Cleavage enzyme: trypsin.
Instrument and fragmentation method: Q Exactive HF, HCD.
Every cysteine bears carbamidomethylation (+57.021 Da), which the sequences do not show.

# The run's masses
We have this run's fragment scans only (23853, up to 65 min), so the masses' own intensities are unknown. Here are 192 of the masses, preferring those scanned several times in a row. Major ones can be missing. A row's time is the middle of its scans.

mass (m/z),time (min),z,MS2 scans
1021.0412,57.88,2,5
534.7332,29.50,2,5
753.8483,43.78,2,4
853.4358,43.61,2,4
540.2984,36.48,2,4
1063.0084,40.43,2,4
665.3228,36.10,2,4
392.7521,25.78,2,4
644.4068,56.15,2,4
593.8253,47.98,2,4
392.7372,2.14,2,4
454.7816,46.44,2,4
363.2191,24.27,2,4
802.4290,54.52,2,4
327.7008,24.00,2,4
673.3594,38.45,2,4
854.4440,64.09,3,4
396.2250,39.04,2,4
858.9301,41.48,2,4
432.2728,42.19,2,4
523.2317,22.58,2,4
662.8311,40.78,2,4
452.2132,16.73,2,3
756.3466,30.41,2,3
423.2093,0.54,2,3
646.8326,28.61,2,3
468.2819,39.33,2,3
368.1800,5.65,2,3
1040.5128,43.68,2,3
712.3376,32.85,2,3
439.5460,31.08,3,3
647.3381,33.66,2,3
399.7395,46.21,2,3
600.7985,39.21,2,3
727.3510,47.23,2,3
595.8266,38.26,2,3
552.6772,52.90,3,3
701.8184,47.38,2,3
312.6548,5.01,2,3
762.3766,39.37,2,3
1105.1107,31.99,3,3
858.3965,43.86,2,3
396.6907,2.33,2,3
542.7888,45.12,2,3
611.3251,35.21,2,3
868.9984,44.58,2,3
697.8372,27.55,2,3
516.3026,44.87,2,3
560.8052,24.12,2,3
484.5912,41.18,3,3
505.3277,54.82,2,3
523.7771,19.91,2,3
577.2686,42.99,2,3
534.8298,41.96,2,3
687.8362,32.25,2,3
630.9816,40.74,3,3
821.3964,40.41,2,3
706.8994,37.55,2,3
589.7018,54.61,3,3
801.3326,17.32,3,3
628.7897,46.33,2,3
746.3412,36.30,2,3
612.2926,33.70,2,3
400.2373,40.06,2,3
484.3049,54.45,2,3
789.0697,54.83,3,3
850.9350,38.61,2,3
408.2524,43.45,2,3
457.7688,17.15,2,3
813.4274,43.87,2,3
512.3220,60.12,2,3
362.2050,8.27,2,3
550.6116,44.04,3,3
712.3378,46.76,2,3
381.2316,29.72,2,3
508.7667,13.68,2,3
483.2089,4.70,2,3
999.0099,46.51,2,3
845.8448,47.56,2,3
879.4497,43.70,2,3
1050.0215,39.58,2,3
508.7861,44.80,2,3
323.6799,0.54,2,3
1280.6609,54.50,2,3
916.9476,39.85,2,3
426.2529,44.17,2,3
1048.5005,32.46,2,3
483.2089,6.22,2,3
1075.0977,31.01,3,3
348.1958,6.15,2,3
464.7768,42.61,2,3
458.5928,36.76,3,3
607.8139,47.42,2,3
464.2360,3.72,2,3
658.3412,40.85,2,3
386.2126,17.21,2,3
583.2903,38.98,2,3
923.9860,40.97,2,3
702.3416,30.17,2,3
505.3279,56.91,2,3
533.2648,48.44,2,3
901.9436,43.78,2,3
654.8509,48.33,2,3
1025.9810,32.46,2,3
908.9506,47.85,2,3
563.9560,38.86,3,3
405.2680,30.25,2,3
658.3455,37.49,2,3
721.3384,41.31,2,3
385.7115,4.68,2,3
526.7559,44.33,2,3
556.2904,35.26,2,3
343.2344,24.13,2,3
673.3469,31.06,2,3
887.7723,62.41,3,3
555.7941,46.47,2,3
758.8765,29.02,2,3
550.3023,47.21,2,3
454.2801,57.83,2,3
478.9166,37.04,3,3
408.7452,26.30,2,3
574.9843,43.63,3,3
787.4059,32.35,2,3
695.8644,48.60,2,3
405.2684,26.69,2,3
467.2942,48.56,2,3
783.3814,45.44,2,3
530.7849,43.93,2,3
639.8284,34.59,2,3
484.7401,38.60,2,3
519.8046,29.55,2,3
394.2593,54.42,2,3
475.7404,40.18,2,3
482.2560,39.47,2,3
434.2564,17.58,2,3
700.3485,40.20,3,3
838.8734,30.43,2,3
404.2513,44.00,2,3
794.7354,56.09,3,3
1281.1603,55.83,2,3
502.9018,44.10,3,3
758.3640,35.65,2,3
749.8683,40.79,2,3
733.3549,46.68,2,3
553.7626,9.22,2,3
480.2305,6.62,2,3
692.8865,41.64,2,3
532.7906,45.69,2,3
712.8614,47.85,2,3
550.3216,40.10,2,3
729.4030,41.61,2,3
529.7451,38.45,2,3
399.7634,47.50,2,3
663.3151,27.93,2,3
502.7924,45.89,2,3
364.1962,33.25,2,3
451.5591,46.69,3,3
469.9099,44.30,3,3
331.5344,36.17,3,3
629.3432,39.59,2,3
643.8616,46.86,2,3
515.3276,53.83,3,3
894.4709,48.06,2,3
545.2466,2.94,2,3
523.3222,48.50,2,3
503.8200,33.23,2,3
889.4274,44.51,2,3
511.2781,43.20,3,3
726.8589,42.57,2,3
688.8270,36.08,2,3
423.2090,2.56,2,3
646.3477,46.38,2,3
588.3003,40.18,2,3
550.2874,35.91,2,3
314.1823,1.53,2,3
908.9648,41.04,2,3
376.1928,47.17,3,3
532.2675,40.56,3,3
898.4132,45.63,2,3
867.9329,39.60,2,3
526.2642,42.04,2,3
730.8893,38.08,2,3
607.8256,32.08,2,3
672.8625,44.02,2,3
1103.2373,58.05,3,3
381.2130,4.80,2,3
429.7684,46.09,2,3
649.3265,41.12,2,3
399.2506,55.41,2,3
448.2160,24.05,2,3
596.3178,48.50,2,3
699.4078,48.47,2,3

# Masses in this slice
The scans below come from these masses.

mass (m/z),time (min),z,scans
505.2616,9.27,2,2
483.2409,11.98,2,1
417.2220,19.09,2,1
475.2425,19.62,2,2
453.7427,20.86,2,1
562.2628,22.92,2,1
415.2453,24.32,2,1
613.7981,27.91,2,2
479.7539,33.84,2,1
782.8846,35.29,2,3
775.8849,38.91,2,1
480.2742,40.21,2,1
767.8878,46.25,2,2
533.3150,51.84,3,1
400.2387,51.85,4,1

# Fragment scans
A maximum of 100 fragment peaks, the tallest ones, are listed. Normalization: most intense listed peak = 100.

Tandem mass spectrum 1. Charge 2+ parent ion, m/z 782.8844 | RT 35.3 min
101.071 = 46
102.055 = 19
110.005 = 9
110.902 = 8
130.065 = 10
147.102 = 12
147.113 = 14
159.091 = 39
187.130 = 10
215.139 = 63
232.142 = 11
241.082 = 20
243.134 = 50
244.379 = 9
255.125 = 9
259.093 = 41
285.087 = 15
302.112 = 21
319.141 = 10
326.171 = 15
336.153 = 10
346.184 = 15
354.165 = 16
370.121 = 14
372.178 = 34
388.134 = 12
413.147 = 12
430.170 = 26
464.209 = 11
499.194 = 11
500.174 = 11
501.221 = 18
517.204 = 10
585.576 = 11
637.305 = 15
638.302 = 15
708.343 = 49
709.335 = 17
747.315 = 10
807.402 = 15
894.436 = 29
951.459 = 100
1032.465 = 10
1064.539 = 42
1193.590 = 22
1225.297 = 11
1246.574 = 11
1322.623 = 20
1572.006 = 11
Hits:
1. IEEELGSVAQYNGR	high, 99%
Peak labels:
  232.142 y2
  346.184 y3
  637.305 y5
  708.343 y6
  807.402 y7
  894.436 y8
  951.459 y9
  1064.539 y10
  1193.590 y11
  1322.623 y12
  243.134 b2
  372.178 b3
  501.221 b4
  354.165 b3-H2O
  215.139 a2
  241.082 int(EE-H2O)
  259.093 int(EE)
  370.121 int(EEE-H2O)
  388.134 int(EEE)
  101.071 immonium Q
  102.055 immonium E

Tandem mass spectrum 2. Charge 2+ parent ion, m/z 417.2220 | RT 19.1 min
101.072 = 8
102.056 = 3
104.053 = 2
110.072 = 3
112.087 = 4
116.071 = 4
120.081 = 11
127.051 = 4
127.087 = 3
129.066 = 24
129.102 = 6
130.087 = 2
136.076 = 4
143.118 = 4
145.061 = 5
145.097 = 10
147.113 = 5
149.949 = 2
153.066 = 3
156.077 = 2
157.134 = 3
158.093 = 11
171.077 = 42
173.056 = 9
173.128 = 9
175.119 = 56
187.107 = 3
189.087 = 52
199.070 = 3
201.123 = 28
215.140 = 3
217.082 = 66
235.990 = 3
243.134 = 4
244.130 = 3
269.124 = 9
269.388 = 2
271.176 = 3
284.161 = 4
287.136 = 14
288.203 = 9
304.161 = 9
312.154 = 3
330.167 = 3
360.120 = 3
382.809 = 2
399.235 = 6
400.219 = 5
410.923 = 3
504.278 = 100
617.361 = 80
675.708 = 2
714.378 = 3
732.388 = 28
Hits:
1. TDISIER	high, 98%
Peak labels:
  175.119 y1
  304.161 y2
  504.278 y4
  617.361 y5
  732.388 y6
  217.082 b2
  330.167 b3
  158.093 y1-NH3
  287.136 y2-NH3
  399.235 y3-H2O
  400.219 y3-NH3
  244.130 y4-NH3 2+
  714.378 y6-H2O
  199.070 b2-H2O
  312.154 b3-H2O
  189.087 a2
  173.128 int(IS-CO)
  201.123 int(IS)
  215.140 int(IE-CO)
  243.134 int(IE)
  102.056 immonium E
  112.087 immonium R-NH3

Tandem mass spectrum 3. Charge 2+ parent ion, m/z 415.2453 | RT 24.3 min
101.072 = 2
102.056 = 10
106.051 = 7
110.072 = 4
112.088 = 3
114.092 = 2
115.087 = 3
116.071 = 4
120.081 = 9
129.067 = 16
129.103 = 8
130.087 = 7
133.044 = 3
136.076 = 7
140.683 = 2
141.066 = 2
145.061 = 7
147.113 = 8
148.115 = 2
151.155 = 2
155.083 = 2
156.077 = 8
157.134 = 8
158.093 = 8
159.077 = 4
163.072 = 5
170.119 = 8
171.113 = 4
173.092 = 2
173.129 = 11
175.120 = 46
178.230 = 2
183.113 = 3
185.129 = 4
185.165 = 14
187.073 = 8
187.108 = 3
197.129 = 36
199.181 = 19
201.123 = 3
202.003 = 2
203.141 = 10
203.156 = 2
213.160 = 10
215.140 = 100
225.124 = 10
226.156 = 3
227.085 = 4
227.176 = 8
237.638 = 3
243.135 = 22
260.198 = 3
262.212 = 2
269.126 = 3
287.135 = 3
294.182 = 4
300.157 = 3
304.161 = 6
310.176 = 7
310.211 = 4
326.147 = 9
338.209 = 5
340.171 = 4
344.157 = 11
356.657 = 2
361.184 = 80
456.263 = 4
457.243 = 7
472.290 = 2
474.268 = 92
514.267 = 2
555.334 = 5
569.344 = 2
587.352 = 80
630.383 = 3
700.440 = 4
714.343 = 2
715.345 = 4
Hits:
1. EIILGER	fairly high, 90%
Peak labels:
  175.120 y1
  304.161 y2
  361.184 y3
  474.268 y4
  237.638 y4 2+
  587.352 y5
  294.182 y5 2+
  700.440 y6
  243.135 b2
  158.093 y1-NH3
  287.135 y2-NH3
  344.157 y3-NH3
  457.243 y4-NH3
  569.344 y5-H2O
  225.124 b2-H2O
  338.209 b3-H2O
  102.056 a1
  215.140 a2
  159.077 int(GE-CO)
  171.113 int(LG)
  187.073 int(GE)
  199.181 int(II-CO)
  227.176 int(II)
  300.157 int(LGE)
  112.088 immonium R-NH3

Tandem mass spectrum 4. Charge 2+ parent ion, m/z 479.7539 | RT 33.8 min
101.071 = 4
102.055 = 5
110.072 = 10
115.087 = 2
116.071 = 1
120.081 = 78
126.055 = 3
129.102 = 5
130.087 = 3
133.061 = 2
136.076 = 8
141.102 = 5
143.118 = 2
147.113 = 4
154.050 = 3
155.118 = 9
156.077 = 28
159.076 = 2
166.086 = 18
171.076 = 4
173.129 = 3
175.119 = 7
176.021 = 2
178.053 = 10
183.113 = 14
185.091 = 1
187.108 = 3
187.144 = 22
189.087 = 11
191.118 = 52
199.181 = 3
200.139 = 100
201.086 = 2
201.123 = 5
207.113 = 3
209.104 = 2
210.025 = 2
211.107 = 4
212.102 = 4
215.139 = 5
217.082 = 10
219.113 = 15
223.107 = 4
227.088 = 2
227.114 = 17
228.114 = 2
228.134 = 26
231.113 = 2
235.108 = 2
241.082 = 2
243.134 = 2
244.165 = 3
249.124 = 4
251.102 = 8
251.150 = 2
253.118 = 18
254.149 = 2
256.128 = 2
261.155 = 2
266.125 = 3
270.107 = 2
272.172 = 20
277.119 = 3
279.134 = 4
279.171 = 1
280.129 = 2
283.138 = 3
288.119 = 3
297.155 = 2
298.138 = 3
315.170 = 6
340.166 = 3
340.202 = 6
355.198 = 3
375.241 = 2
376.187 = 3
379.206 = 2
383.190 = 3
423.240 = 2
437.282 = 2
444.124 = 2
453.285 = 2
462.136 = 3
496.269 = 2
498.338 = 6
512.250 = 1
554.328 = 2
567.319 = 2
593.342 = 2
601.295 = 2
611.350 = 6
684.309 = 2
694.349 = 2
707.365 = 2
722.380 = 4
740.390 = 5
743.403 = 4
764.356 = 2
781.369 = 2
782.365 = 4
Hits:
1. AFEGTLLAH	high, 99%
Peak labels:
  156.077 y1
  227.114 y2
  340.202 y3
  453.285 y4
  554.328 y5
  611.350 y6
  740.390 y7
  219.113 b2
  209.104 y2-H2O
  593.342 y6-H2O
  722.380 y7-H2O
  601.295 b6-H2O
  191.118 a2
  270.107 int(EGT-H2O)
  288.119 int(EGT)
  102.055 immonium E
  110.072 immonium H
  120.081 immonium F

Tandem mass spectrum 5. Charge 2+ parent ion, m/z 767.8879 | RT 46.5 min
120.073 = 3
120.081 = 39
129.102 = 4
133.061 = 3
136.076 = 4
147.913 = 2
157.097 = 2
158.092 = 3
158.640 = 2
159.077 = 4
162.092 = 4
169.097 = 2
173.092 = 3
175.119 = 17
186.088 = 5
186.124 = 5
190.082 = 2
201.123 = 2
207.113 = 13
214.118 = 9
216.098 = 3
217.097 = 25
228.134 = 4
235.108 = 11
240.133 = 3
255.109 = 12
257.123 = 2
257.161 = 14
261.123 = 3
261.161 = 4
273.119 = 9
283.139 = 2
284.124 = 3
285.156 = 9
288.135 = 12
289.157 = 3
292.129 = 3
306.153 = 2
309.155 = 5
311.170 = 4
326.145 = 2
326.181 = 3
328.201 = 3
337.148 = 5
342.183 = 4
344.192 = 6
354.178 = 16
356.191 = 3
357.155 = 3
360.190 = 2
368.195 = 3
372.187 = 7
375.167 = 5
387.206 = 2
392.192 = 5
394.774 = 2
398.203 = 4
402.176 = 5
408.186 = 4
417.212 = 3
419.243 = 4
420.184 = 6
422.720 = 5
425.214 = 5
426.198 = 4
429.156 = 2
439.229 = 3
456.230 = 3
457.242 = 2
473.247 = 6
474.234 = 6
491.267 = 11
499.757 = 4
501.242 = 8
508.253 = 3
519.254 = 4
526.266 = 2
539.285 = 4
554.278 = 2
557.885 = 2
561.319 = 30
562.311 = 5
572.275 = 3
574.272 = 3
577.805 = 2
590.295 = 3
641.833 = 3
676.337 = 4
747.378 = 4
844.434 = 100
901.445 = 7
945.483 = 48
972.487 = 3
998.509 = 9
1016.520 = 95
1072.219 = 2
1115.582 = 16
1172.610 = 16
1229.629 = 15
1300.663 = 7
Hits:
1. FSAGGVATPADAALMR	high, 99%
Peak labels:
  175.119 y1
  419.243 y3
  561.319 y5
  676.337 y6
  747.378 y7
  844.434 y8
  422.720 y8 2+
  945.483 y9
  473.247 y9 2+
  1016.520 y10
  1115.582 y11
  1172.610 y12
  1300.663 y14
  235.108 b2
  420.184 b5
  519.254 b6
  590.295 b7
  1229.629 b14
  158.092 y1-NH3
  998.509 y10-H2O
  499.757 y10-H2O 2+
  577.805 y12-H2O 2+
  641.833 y14-H2O 2+
  217.097 b2-H2O
  288.135 b3-H2O
  402.176 b5-H2O
  501.242 b6-H2O
  572.275 b7-H2O
  207.113 a2
  392.192 a5
  129.102 int(GV-CO)
  157.097 int(GV)
  159.077 int(SA)
  169.097 int(PA)
  173.092 int(AT)
  186.088 int(AGG)
  214.118 int(GGV)
  216.098 int(SAG)
  228.134 int(GVA)
  273.119 int(SAGG)
  284.124 int(PAD)
  285.156 int(AGGV)
  387.206 int(AALM)
  426.198 int(PADAA)
  539.285 int(PADAAL)
  120.081 immonium F

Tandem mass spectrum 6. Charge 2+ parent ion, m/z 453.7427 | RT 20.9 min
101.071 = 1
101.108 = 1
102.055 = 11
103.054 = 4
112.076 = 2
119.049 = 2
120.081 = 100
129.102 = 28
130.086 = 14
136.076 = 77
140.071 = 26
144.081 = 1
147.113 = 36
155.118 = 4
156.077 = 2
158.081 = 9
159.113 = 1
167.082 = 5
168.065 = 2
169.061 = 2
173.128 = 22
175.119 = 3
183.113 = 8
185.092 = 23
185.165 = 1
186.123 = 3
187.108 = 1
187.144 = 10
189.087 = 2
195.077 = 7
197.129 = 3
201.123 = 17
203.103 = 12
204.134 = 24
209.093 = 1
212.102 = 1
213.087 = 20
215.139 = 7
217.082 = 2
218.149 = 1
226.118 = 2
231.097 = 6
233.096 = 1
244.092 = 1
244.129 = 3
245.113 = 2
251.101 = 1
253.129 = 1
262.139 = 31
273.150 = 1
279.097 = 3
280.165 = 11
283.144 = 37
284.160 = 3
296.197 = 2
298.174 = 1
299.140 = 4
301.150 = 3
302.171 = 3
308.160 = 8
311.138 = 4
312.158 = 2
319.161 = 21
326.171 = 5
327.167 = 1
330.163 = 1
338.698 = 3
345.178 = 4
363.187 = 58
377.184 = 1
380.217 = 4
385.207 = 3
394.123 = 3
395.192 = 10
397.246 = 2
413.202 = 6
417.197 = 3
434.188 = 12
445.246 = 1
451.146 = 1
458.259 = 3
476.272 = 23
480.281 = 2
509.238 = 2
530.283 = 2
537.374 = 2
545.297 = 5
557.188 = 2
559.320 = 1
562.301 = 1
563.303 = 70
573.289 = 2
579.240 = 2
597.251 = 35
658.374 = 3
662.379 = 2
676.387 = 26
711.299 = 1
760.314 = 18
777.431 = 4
Hits:
1. ETLSITDK	high, 99%
Peak labels:
  147.113 y1
  262.139 y2
  363.187 y3
  476.272 y4
  563.303 y5
  676.387 y6
  338.698 y6 2+
  777.431 y7
  231.097 b2
  129.102 y1-H2O
  130.086 y1-NH3
  244.129 y2-H2O
  245.113 y2-NH3
  345.178 y3-H2O
  458.259 y4-H2O
  545.297 y5-H2O
  273.150 y5-H2O 2+
  658.374 y6-H2O
  380.217 y7-H2O 2+
  213.087 b2-H2O
  326.171 b3-H2O
  413.202 b4-H2O
  102.055 a1
  203.103 a2
  284.160 int(TLS-H2O)
  302.171 int(TLS)
  330.163 int(ITD)
  417.197 int(SITD)
  101.108 immonium K
Likely interfering peptide: FYYDDGK [z=2] - y2 204.134, b2 311.138, y3 319.161, y4 434.188, y5 597.251, y6 760.314

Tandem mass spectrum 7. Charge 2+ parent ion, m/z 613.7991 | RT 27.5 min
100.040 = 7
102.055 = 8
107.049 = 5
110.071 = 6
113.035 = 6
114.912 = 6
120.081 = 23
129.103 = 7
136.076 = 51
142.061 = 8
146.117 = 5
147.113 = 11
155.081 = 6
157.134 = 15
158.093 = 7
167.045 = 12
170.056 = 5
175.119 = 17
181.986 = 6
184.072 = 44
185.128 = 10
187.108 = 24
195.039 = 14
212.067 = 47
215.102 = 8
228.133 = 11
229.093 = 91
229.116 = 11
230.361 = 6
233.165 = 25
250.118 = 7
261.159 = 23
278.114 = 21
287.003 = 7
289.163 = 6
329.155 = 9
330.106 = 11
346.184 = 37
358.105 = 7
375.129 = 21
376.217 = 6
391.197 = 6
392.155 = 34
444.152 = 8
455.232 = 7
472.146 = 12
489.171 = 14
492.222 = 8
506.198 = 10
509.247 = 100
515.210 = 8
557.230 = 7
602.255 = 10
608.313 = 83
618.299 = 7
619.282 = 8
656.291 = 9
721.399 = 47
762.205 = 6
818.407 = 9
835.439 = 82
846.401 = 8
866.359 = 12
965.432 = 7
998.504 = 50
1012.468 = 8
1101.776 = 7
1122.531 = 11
Hits:
1. NNYNLVYGGGR	high, 99%
Peak labels:
  175.119 y1
  289.163 y3
  346.184 y4
  509.247 y5
  608.313 y6
  721.399 y7
  835.439 y8
  998.504 y9
  229.093 b2
  392.155 b3
  506.198 b4
  619.282 b5
  158.093 y1-NH3
  329.155 y4-NH3
  492.222 y5-NH3
  818.407 y8-NH3
  212.067 b2-NH3
  375.129 b3-NH3
  489.171 b4-NH3
  602.255 b5-NH3
  228.133 int(NL)
  250.118 int(NY-CO)
  278.114 int(NY)
  391.197 int(YNL)
  136.076 immonium Y

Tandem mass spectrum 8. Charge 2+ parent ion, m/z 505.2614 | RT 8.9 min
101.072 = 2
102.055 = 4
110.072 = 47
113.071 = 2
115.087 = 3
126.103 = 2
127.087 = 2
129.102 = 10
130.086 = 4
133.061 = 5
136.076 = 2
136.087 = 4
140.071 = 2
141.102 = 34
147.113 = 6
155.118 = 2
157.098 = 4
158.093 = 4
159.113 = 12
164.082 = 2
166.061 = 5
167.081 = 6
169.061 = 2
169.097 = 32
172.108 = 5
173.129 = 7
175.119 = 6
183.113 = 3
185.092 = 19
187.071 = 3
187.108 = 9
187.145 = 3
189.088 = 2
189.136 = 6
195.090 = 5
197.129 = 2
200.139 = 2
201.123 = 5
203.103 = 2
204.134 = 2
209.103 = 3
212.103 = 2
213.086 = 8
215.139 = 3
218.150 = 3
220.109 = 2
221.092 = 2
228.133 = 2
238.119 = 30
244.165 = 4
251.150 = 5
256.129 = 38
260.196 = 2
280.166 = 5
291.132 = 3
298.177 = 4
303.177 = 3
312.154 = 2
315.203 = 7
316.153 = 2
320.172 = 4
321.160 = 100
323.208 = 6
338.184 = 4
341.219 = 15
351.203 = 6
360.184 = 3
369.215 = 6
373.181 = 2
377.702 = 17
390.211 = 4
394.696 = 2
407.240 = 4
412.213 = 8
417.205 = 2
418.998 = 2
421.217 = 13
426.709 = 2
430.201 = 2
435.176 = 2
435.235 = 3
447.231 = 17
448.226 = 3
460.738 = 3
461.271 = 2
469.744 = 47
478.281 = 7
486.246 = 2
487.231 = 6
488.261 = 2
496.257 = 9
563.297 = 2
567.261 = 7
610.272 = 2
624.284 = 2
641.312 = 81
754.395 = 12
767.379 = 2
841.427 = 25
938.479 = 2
Hits:
1. APTVHEMPK	fairly high, 85%
2. something unlisted	very low, 15%
Peak labels:
  147.113 y1
  244.165 y2
  641.312 y5
  321.160 y5 2+
  841.427 y7
  421.217 y7 2+
  938.479 y8
  469.744 y8 2+
  169.097 b2
  369.215 b4
  129.102 y1-H2O
  130.086 y1-NH3
  486.246 y4-H2O
  487.231 y4-NH3
  624.284 y5-NH3
  312.154 y5-H2O 2+
  412.213 y7-H2O 2+
  460.738 y8-H2O 2+
  351.203 b4-H2O
  488.261 b5-H2O
  141.102 a2
  341.219 a4
  496.257 prec-H2O 2+
  173.129 int(TV-CO)
  183.113 int(TV-H2O)
  201.123 int(TV)
  280.166 int(PTV-H2O)
  298.177 int(PTV)
  320.172 int(TVH-H2O)
  338.184 int(TVH)
  435.235 int(PTVH)
  102.055 immonium E
  110.072 immonium H

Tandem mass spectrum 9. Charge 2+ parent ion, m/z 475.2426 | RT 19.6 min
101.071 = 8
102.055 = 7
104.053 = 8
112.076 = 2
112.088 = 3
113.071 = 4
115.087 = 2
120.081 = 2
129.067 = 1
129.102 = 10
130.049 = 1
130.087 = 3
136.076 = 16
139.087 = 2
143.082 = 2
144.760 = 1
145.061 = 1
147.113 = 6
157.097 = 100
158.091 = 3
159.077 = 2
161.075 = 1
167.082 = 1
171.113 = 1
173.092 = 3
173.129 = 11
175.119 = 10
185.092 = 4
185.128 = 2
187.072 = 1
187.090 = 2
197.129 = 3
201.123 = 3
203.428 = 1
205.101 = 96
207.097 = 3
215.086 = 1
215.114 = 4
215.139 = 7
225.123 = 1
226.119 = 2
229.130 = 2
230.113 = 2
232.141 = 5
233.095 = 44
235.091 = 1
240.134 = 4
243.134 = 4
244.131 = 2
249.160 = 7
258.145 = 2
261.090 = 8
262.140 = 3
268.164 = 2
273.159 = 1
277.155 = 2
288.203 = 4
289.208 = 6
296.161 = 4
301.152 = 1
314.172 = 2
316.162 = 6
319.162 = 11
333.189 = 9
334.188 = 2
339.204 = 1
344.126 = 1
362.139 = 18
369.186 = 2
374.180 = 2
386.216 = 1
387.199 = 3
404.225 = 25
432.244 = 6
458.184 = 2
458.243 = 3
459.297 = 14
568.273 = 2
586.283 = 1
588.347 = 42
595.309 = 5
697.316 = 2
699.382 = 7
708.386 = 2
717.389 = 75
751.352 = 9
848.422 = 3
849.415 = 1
Hits:
1. TMELAATGR	high, 99%
Peak labels:
  175.119 y1
  232.141 y2
  333.189 y3
  404.225 y4
  588.347 y6
  717.389 y7
  848.422 y8
  233.095 b2
  362.139 b3
  158.091 y1-NH3
  215.114 y2-NH3
  316.162 y3-NH3
  386.216 y4-H2O
  387.199 y4-NH3
  229.130 y5-H2O 2+
  699.382 y7-H2O
  215.086 b2-H2O
  344.126 b3-H2O
  205.101 a2
  115.087 int(AA-CO)
  143.082 int(AA)
  159.077 int(TG)
  173.092 int(AT)
  185.128 int(LA)
  215.139 int(EL-CO)
  225.123 int(EL-H2O)
  226.119 int(AAT-H2O)
  230.113 int(ATG)
  243.134 int(EL)
  244.131 int(AAT)
  261.090 int(ME)
  296.161 int(ELA-H2O)
  301.152 int(AATG)
  314.172 int(ELA)
  102.055 immonium E
  104.053 immonium M
  112.088 immonium R-NH3

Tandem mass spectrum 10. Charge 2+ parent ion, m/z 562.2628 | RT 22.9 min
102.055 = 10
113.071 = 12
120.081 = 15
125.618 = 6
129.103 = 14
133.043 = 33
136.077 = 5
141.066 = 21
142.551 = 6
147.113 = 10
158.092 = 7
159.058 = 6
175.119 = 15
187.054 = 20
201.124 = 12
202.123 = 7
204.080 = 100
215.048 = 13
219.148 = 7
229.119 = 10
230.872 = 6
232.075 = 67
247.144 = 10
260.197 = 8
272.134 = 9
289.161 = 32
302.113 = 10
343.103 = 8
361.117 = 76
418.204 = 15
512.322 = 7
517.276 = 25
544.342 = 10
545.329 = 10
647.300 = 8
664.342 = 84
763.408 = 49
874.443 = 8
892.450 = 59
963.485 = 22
Hits:
1. CAEVFVENR	high, 99%
Peak labels:
  175.119 y1
  289.161 y2
  418.204 y3
  517.276 y4
  664.342 y5
  763.408 y6
  892.450 y7
  963.485 y8
  232.075 b2
  361.117 b3
  158.092 y1-NH3
  272.134 y2-NH3
  874.443 y7-H2O
  343.103 b3-H2O
  133.043 a1
  204.080 a2
  201.124 int(EV-CO)
  219.148 int(VF-CO)
  229.119 int(EV)
  247.144 int(VF)
  102.055 immonium E
  120.081 immonium F

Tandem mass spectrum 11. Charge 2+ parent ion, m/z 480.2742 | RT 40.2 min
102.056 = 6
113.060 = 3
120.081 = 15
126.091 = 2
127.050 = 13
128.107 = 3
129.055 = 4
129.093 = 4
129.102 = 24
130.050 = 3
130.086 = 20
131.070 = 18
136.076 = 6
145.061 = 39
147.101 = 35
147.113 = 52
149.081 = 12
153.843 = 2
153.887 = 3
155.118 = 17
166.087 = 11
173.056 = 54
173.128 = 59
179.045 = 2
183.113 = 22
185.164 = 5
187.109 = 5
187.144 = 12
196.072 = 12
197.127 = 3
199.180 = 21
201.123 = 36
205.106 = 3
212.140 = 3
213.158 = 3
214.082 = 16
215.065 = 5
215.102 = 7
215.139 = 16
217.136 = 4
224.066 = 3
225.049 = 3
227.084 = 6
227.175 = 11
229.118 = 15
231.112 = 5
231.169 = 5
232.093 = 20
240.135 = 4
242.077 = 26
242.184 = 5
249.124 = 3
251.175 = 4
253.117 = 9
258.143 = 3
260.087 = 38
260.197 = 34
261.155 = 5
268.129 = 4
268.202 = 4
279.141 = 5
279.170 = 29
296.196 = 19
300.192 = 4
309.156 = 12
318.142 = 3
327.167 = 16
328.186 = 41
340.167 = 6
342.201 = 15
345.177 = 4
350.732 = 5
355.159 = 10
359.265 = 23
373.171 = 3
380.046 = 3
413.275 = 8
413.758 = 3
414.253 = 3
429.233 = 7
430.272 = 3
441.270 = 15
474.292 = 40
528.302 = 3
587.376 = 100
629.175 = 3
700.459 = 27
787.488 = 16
Hits:
1. DGSIIDVIK	high, 99%
Peak labels:
  147.113 y1
  260.197 y2
  359.265 y3
  474.292 y4
  587.376 y5
  700.459 y6
  350.732 y6 2+
  787.488 y7
  173.056 b2
  260.087 b3
  373.171 b4
  129.102 y1-H2O
  130.086 y1-NH3
  242.184 y2-H2O
  413.758 y8-H2O 2+
  242.077 b3-H2O
  355.159 b4-H2O
  145.061 a2
  232.093 a3
  345.177 a4
  173.128 int(SI-CO)
  183.113 int(SI-H2O)
  185.164 int(VI-CO)
  187.109 int(DV-CO)
  199.180 int(II-CO)
  201.123 int(SI)
  213.158 int(VI)
  215.102 int(DV)
  227.175 int(II)
  229.118 int(ID)
  240.135 int(GSI-H2O)
  258.143 int(GSI)
  328.186 int(IDV)
  342.201 int(IID)
  429.233 int(SIID)
  441.270 int(IIDV)

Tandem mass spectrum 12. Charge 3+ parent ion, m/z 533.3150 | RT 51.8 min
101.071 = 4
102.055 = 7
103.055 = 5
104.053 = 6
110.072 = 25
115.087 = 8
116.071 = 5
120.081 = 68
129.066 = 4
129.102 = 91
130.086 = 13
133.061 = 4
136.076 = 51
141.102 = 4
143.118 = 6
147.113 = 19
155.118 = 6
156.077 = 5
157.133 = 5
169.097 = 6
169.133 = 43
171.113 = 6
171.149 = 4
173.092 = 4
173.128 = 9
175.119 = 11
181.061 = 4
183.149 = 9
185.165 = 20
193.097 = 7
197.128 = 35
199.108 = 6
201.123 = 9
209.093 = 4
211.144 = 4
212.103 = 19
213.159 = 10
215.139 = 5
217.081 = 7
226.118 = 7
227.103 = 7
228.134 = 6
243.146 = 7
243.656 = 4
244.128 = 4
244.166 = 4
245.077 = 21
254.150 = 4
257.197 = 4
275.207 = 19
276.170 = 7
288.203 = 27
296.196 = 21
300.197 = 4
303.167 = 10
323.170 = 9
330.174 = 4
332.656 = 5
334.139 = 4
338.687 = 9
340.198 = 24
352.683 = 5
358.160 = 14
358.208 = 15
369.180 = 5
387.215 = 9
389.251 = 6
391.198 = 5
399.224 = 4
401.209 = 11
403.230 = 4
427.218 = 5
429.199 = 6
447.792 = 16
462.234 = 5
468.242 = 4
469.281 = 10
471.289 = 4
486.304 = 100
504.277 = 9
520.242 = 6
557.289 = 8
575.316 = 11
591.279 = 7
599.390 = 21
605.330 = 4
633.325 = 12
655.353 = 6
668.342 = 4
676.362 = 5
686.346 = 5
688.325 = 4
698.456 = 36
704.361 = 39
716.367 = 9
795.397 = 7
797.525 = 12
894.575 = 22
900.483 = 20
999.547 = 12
Hits:
1. FKDEIAPVVIPNKK	high, 99%
Peak labels:
  147.113 y1
  275.207 y2
  389.251 y3
  486.304 y4
  243.656 y4 2+
  599.390 y5
  300.197 y5 2+
  698.456 y6
  797.525 y7
  894.575 y8
  447.792 y8 2+
  276.170 b2
  391.198 b3
  520.242 b4
  633.325 b5
  704.361 b6
  352.683 b6 2+
  401.209 b7 2+
  900.483 b8
  999.547 b9
  129.102 y1-H2O
  130.086 y1-NH3
  257.197 y2-H2O
  469.281 y4-NH3
  686.346 b6-H2O
  605.330 a5
  676.362 a6
  296.196 int(PVV)
  340.198 int(PNK)
  358.160 int(DEI)
  429.199 int(DEIA)
  102.055 immonium E
  120.081 immonium F

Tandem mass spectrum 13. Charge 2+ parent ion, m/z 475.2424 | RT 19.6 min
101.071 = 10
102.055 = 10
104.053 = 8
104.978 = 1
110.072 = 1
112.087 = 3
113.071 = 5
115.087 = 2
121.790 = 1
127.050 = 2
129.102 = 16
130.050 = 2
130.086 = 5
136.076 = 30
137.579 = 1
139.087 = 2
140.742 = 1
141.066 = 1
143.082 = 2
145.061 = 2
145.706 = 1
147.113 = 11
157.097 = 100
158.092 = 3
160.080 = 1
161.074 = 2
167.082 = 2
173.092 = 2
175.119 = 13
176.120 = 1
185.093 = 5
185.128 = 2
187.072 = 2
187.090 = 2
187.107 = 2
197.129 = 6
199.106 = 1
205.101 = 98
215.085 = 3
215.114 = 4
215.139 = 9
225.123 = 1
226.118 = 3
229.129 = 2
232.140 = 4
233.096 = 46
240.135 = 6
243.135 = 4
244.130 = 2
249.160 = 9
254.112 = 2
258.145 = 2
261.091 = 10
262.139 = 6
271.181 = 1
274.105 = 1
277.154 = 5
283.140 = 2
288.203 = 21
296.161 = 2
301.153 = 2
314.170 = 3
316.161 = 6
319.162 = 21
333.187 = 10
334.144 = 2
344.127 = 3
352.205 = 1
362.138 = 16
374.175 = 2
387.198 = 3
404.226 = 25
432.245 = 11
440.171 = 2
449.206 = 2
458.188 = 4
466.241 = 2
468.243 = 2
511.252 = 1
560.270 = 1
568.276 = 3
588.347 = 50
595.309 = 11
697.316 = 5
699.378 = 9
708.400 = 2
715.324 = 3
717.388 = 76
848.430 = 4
Same precursor as scan 9 and at about the same time. The peaks in common include scan 9's b3, y1, y2, y3, y4, y6, y7 and y8.
Hits:
1. TMELAATGR	high, 99%
Peak labels:
  175.119 y1
  232.140 y2
  333.187 y3
  404.226 y4
  588.347 y6
  717.388 y7
  848.430 y8
  233.096 b2
  362.138 b3
  158.092 y1-NH3
  215.114 y2-NH3
  316.161 y3-NH3
  387.198 y4-NH3
  229.129 y5-H2O 2+
  699.378 y7-H2O
  215.085 b2-H2O
  344.127 b3-H2O
  205.101 a2
  334.144 a3
  466.241 prec-H2O 2+
  115.087 int(AA-CO)
  143.082 int(AA)
  173.092 int(AT)
  185.128 int(LA)
  215.139 int(EL-CO)
  225.123 int(EL-H2O)
  226.118 int(AAT-H2O)
  243.135 int(EL)
  244.130 int(AAT)
  261.091 int(ME)
  296.161 int(ELA-H2O)
  301.153 int(AATG)
  314.170 int(ELA)
  374.175 int(MEL)
  102.055 immonium E
  104.053 immonium M
  112.087 immonium R-NH3

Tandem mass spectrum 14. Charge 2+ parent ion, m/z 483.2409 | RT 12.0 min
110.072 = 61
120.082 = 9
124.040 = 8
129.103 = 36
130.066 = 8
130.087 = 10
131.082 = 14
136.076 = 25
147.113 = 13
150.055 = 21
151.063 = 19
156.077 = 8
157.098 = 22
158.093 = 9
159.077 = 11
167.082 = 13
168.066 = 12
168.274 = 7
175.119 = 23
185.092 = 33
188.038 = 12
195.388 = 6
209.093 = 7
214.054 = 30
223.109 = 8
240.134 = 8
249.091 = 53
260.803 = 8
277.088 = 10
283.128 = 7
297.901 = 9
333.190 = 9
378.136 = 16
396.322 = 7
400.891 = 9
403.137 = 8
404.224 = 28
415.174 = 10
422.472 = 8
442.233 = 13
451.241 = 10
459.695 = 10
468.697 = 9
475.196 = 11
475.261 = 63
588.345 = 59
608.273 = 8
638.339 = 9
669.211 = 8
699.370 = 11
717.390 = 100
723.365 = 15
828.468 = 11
Relative to scan 9, this peptide measures about 16.00 Da heavier. Recurring here: scan 9's y1, y3, y4, y6 and y7. Moved by the same mass: scan 9's b2 to 249.091, b3 to 378.136.
Hits:
1. TM[Oxidation]ELAATGR	high, 99%
Peak labels:
  175.119 y1
  333.190 y3
  404.224 y4
  475.261 y5
  588.345 y6
  717.390 y7
  249.091 b2
  378.136 b3
  158.093 y1-NH3
  699.370 y7-H2O
  185.092 b2-CH4SO
  451.241 prec-CH4SO 2+

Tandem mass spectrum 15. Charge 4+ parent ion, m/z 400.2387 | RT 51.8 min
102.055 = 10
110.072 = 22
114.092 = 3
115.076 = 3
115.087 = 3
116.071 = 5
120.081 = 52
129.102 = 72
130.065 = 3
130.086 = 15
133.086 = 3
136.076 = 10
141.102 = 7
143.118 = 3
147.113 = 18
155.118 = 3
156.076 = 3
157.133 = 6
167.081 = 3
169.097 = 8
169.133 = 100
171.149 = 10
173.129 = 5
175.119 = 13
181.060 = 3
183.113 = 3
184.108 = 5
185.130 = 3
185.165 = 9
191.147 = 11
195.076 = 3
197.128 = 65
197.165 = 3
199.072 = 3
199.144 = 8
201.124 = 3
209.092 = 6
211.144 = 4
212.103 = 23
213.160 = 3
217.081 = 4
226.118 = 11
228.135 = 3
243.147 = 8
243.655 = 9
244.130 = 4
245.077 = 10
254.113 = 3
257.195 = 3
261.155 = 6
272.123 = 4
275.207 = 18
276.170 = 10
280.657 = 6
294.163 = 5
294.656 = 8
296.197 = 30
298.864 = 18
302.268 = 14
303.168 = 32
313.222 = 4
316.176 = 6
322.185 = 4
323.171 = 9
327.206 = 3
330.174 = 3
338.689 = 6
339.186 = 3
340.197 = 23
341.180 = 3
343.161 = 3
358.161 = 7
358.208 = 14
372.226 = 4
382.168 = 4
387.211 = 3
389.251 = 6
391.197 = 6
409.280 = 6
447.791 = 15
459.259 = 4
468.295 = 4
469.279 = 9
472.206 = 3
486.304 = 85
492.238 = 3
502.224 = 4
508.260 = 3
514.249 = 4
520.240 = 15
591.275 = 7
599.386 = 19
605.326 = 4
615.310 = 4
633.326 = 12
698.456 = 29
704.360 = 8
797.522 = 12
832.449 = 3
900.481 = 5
The same neutral mass as scan 12, at another charge and at about the same time. The peaks in common include scan 12's y2, y3, y4, y4 2+, y5, y6, y7 and y8 2+.
Hits:
1. FKDEIAPVVIPNKK	high, 99%
Peak labels:
  147.113 y1
  275.207 y2
  389.251 y3
  486.304 y4
  243.655 y4 2+
  599.386 y5
  698.456 y6
  797.522 y7
  447.791 y8 2+
  298.864 y8 3+
  276.170 b2
  391.197 b3
  520.240 b4
  633.326 b5
  704.360 b6
  900.481 b8
  129.102 y1-H2O
  130.086 y1-NH3
  257.195 y2-H2O
  372.226 y3-NH3
  468.295 y4-H2O
  469.279 y4-NH3
  502.224 b4-H2O
  615.310 b5-H2O
  605.326 a5
  296.197 int(PVV)
  340.197 int(PNK)
  358.161 int(DEI)
  409.280 int(PVVI)
  102.055 immonium E
  120.081 immonium F

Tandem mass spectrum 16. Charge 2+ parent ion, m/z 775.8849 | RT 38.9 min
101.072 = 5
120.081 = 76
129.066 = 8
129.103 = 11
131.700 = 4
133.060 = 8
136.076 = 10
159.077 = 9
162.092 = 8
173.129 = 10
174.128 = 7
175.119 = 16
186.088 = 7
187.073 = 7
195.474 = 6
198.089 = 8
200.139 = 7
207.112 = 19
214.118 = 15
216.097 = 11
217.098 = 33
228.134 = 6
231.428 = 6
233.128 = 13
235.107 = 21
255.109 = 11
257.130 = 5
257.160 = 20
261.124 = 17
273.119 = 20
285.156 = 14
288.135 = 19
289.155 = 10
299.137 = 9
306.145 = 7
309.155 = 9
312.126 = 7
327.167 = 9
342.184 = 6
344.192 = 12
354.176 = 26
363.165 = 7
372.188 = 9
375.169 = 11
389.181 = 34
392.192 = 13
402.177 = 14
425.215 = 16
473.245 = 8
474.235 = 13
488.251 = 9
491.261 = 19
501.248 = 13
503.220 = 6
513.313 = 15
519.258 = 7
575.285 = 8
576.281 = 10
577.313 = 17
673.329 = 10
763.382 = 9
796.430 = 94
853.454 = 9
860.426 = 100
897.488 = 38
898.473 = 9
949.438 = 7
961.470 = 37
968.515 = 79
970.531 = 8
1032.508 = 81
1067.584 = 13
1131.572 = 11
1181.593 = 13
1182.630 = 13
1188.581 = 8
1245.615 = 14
Compared with scan 5, the neutral mass is about 15.99 Da heavier. Shared peaks include that scan's b2, b6 and y1. Moved by the same mass: that scan's y5 to 577.313, y7 to 763.382, y8 to 860.426, y9 to 961.470, y10 to 1032.508.
Hits:
1. FSAGGVATPADAALM[Oxidation]R	high, 99%
Peak labels:
  175.119 y1
  577.313 y5
  763.382 y7
  860.426 y8
  961.470 y9
  1032.508 y10
  1131.572 y11
  1188.581 y12
  1245.615 y13
  235.107 b2
  306.145 b3
  363.165 b4
  519.258 b6
  513.313 y5-CH4SO
  796.430 y8-CH4SO
  968.515 y10-CH4SO
  1067.584 y11-CH4SO
  217.098 b2-H2O
  288.135 b3-H2O
  402.177 b5-H2O
  501.248 b6-H2O
  673.329 b8-H2O
  207.112 a2
  491.261 a6
  186.088 int(AGG)
  214.118 int(GGV)
  216.097 int(SAG)
  228.134 int(GVA)
  273.119 int(SAGG)
  285.156 int(AGGV)
  120.081 immonium F

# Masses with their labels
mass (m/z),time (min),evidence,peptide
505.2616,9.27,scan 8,APTVHEMPK
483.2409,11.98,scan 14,TM[Oxidation]ELAATGR
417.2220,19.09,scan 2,TDISIER
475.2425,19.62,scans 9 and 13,TMELAATGR
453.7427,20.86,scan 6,ETLSITDK
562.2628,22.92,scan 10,CAEVFVENR
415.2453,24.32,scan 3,EIILGER
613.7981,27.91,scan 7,NNYNLVYGGGR
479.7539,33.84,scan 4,AFEGTLLAH
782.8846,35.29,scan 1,IEEELGSVAQYNGR
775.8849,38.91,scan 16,FSAGGVATPADAALM[Oxidation]R
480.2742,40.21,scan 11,DGSIIDVIK
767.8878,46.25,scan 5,FSAGGVATPADAALMR
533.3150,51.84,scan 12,FKDEIAPVVIPNKK
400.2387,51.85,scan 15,FKDEIAPVVIPNKK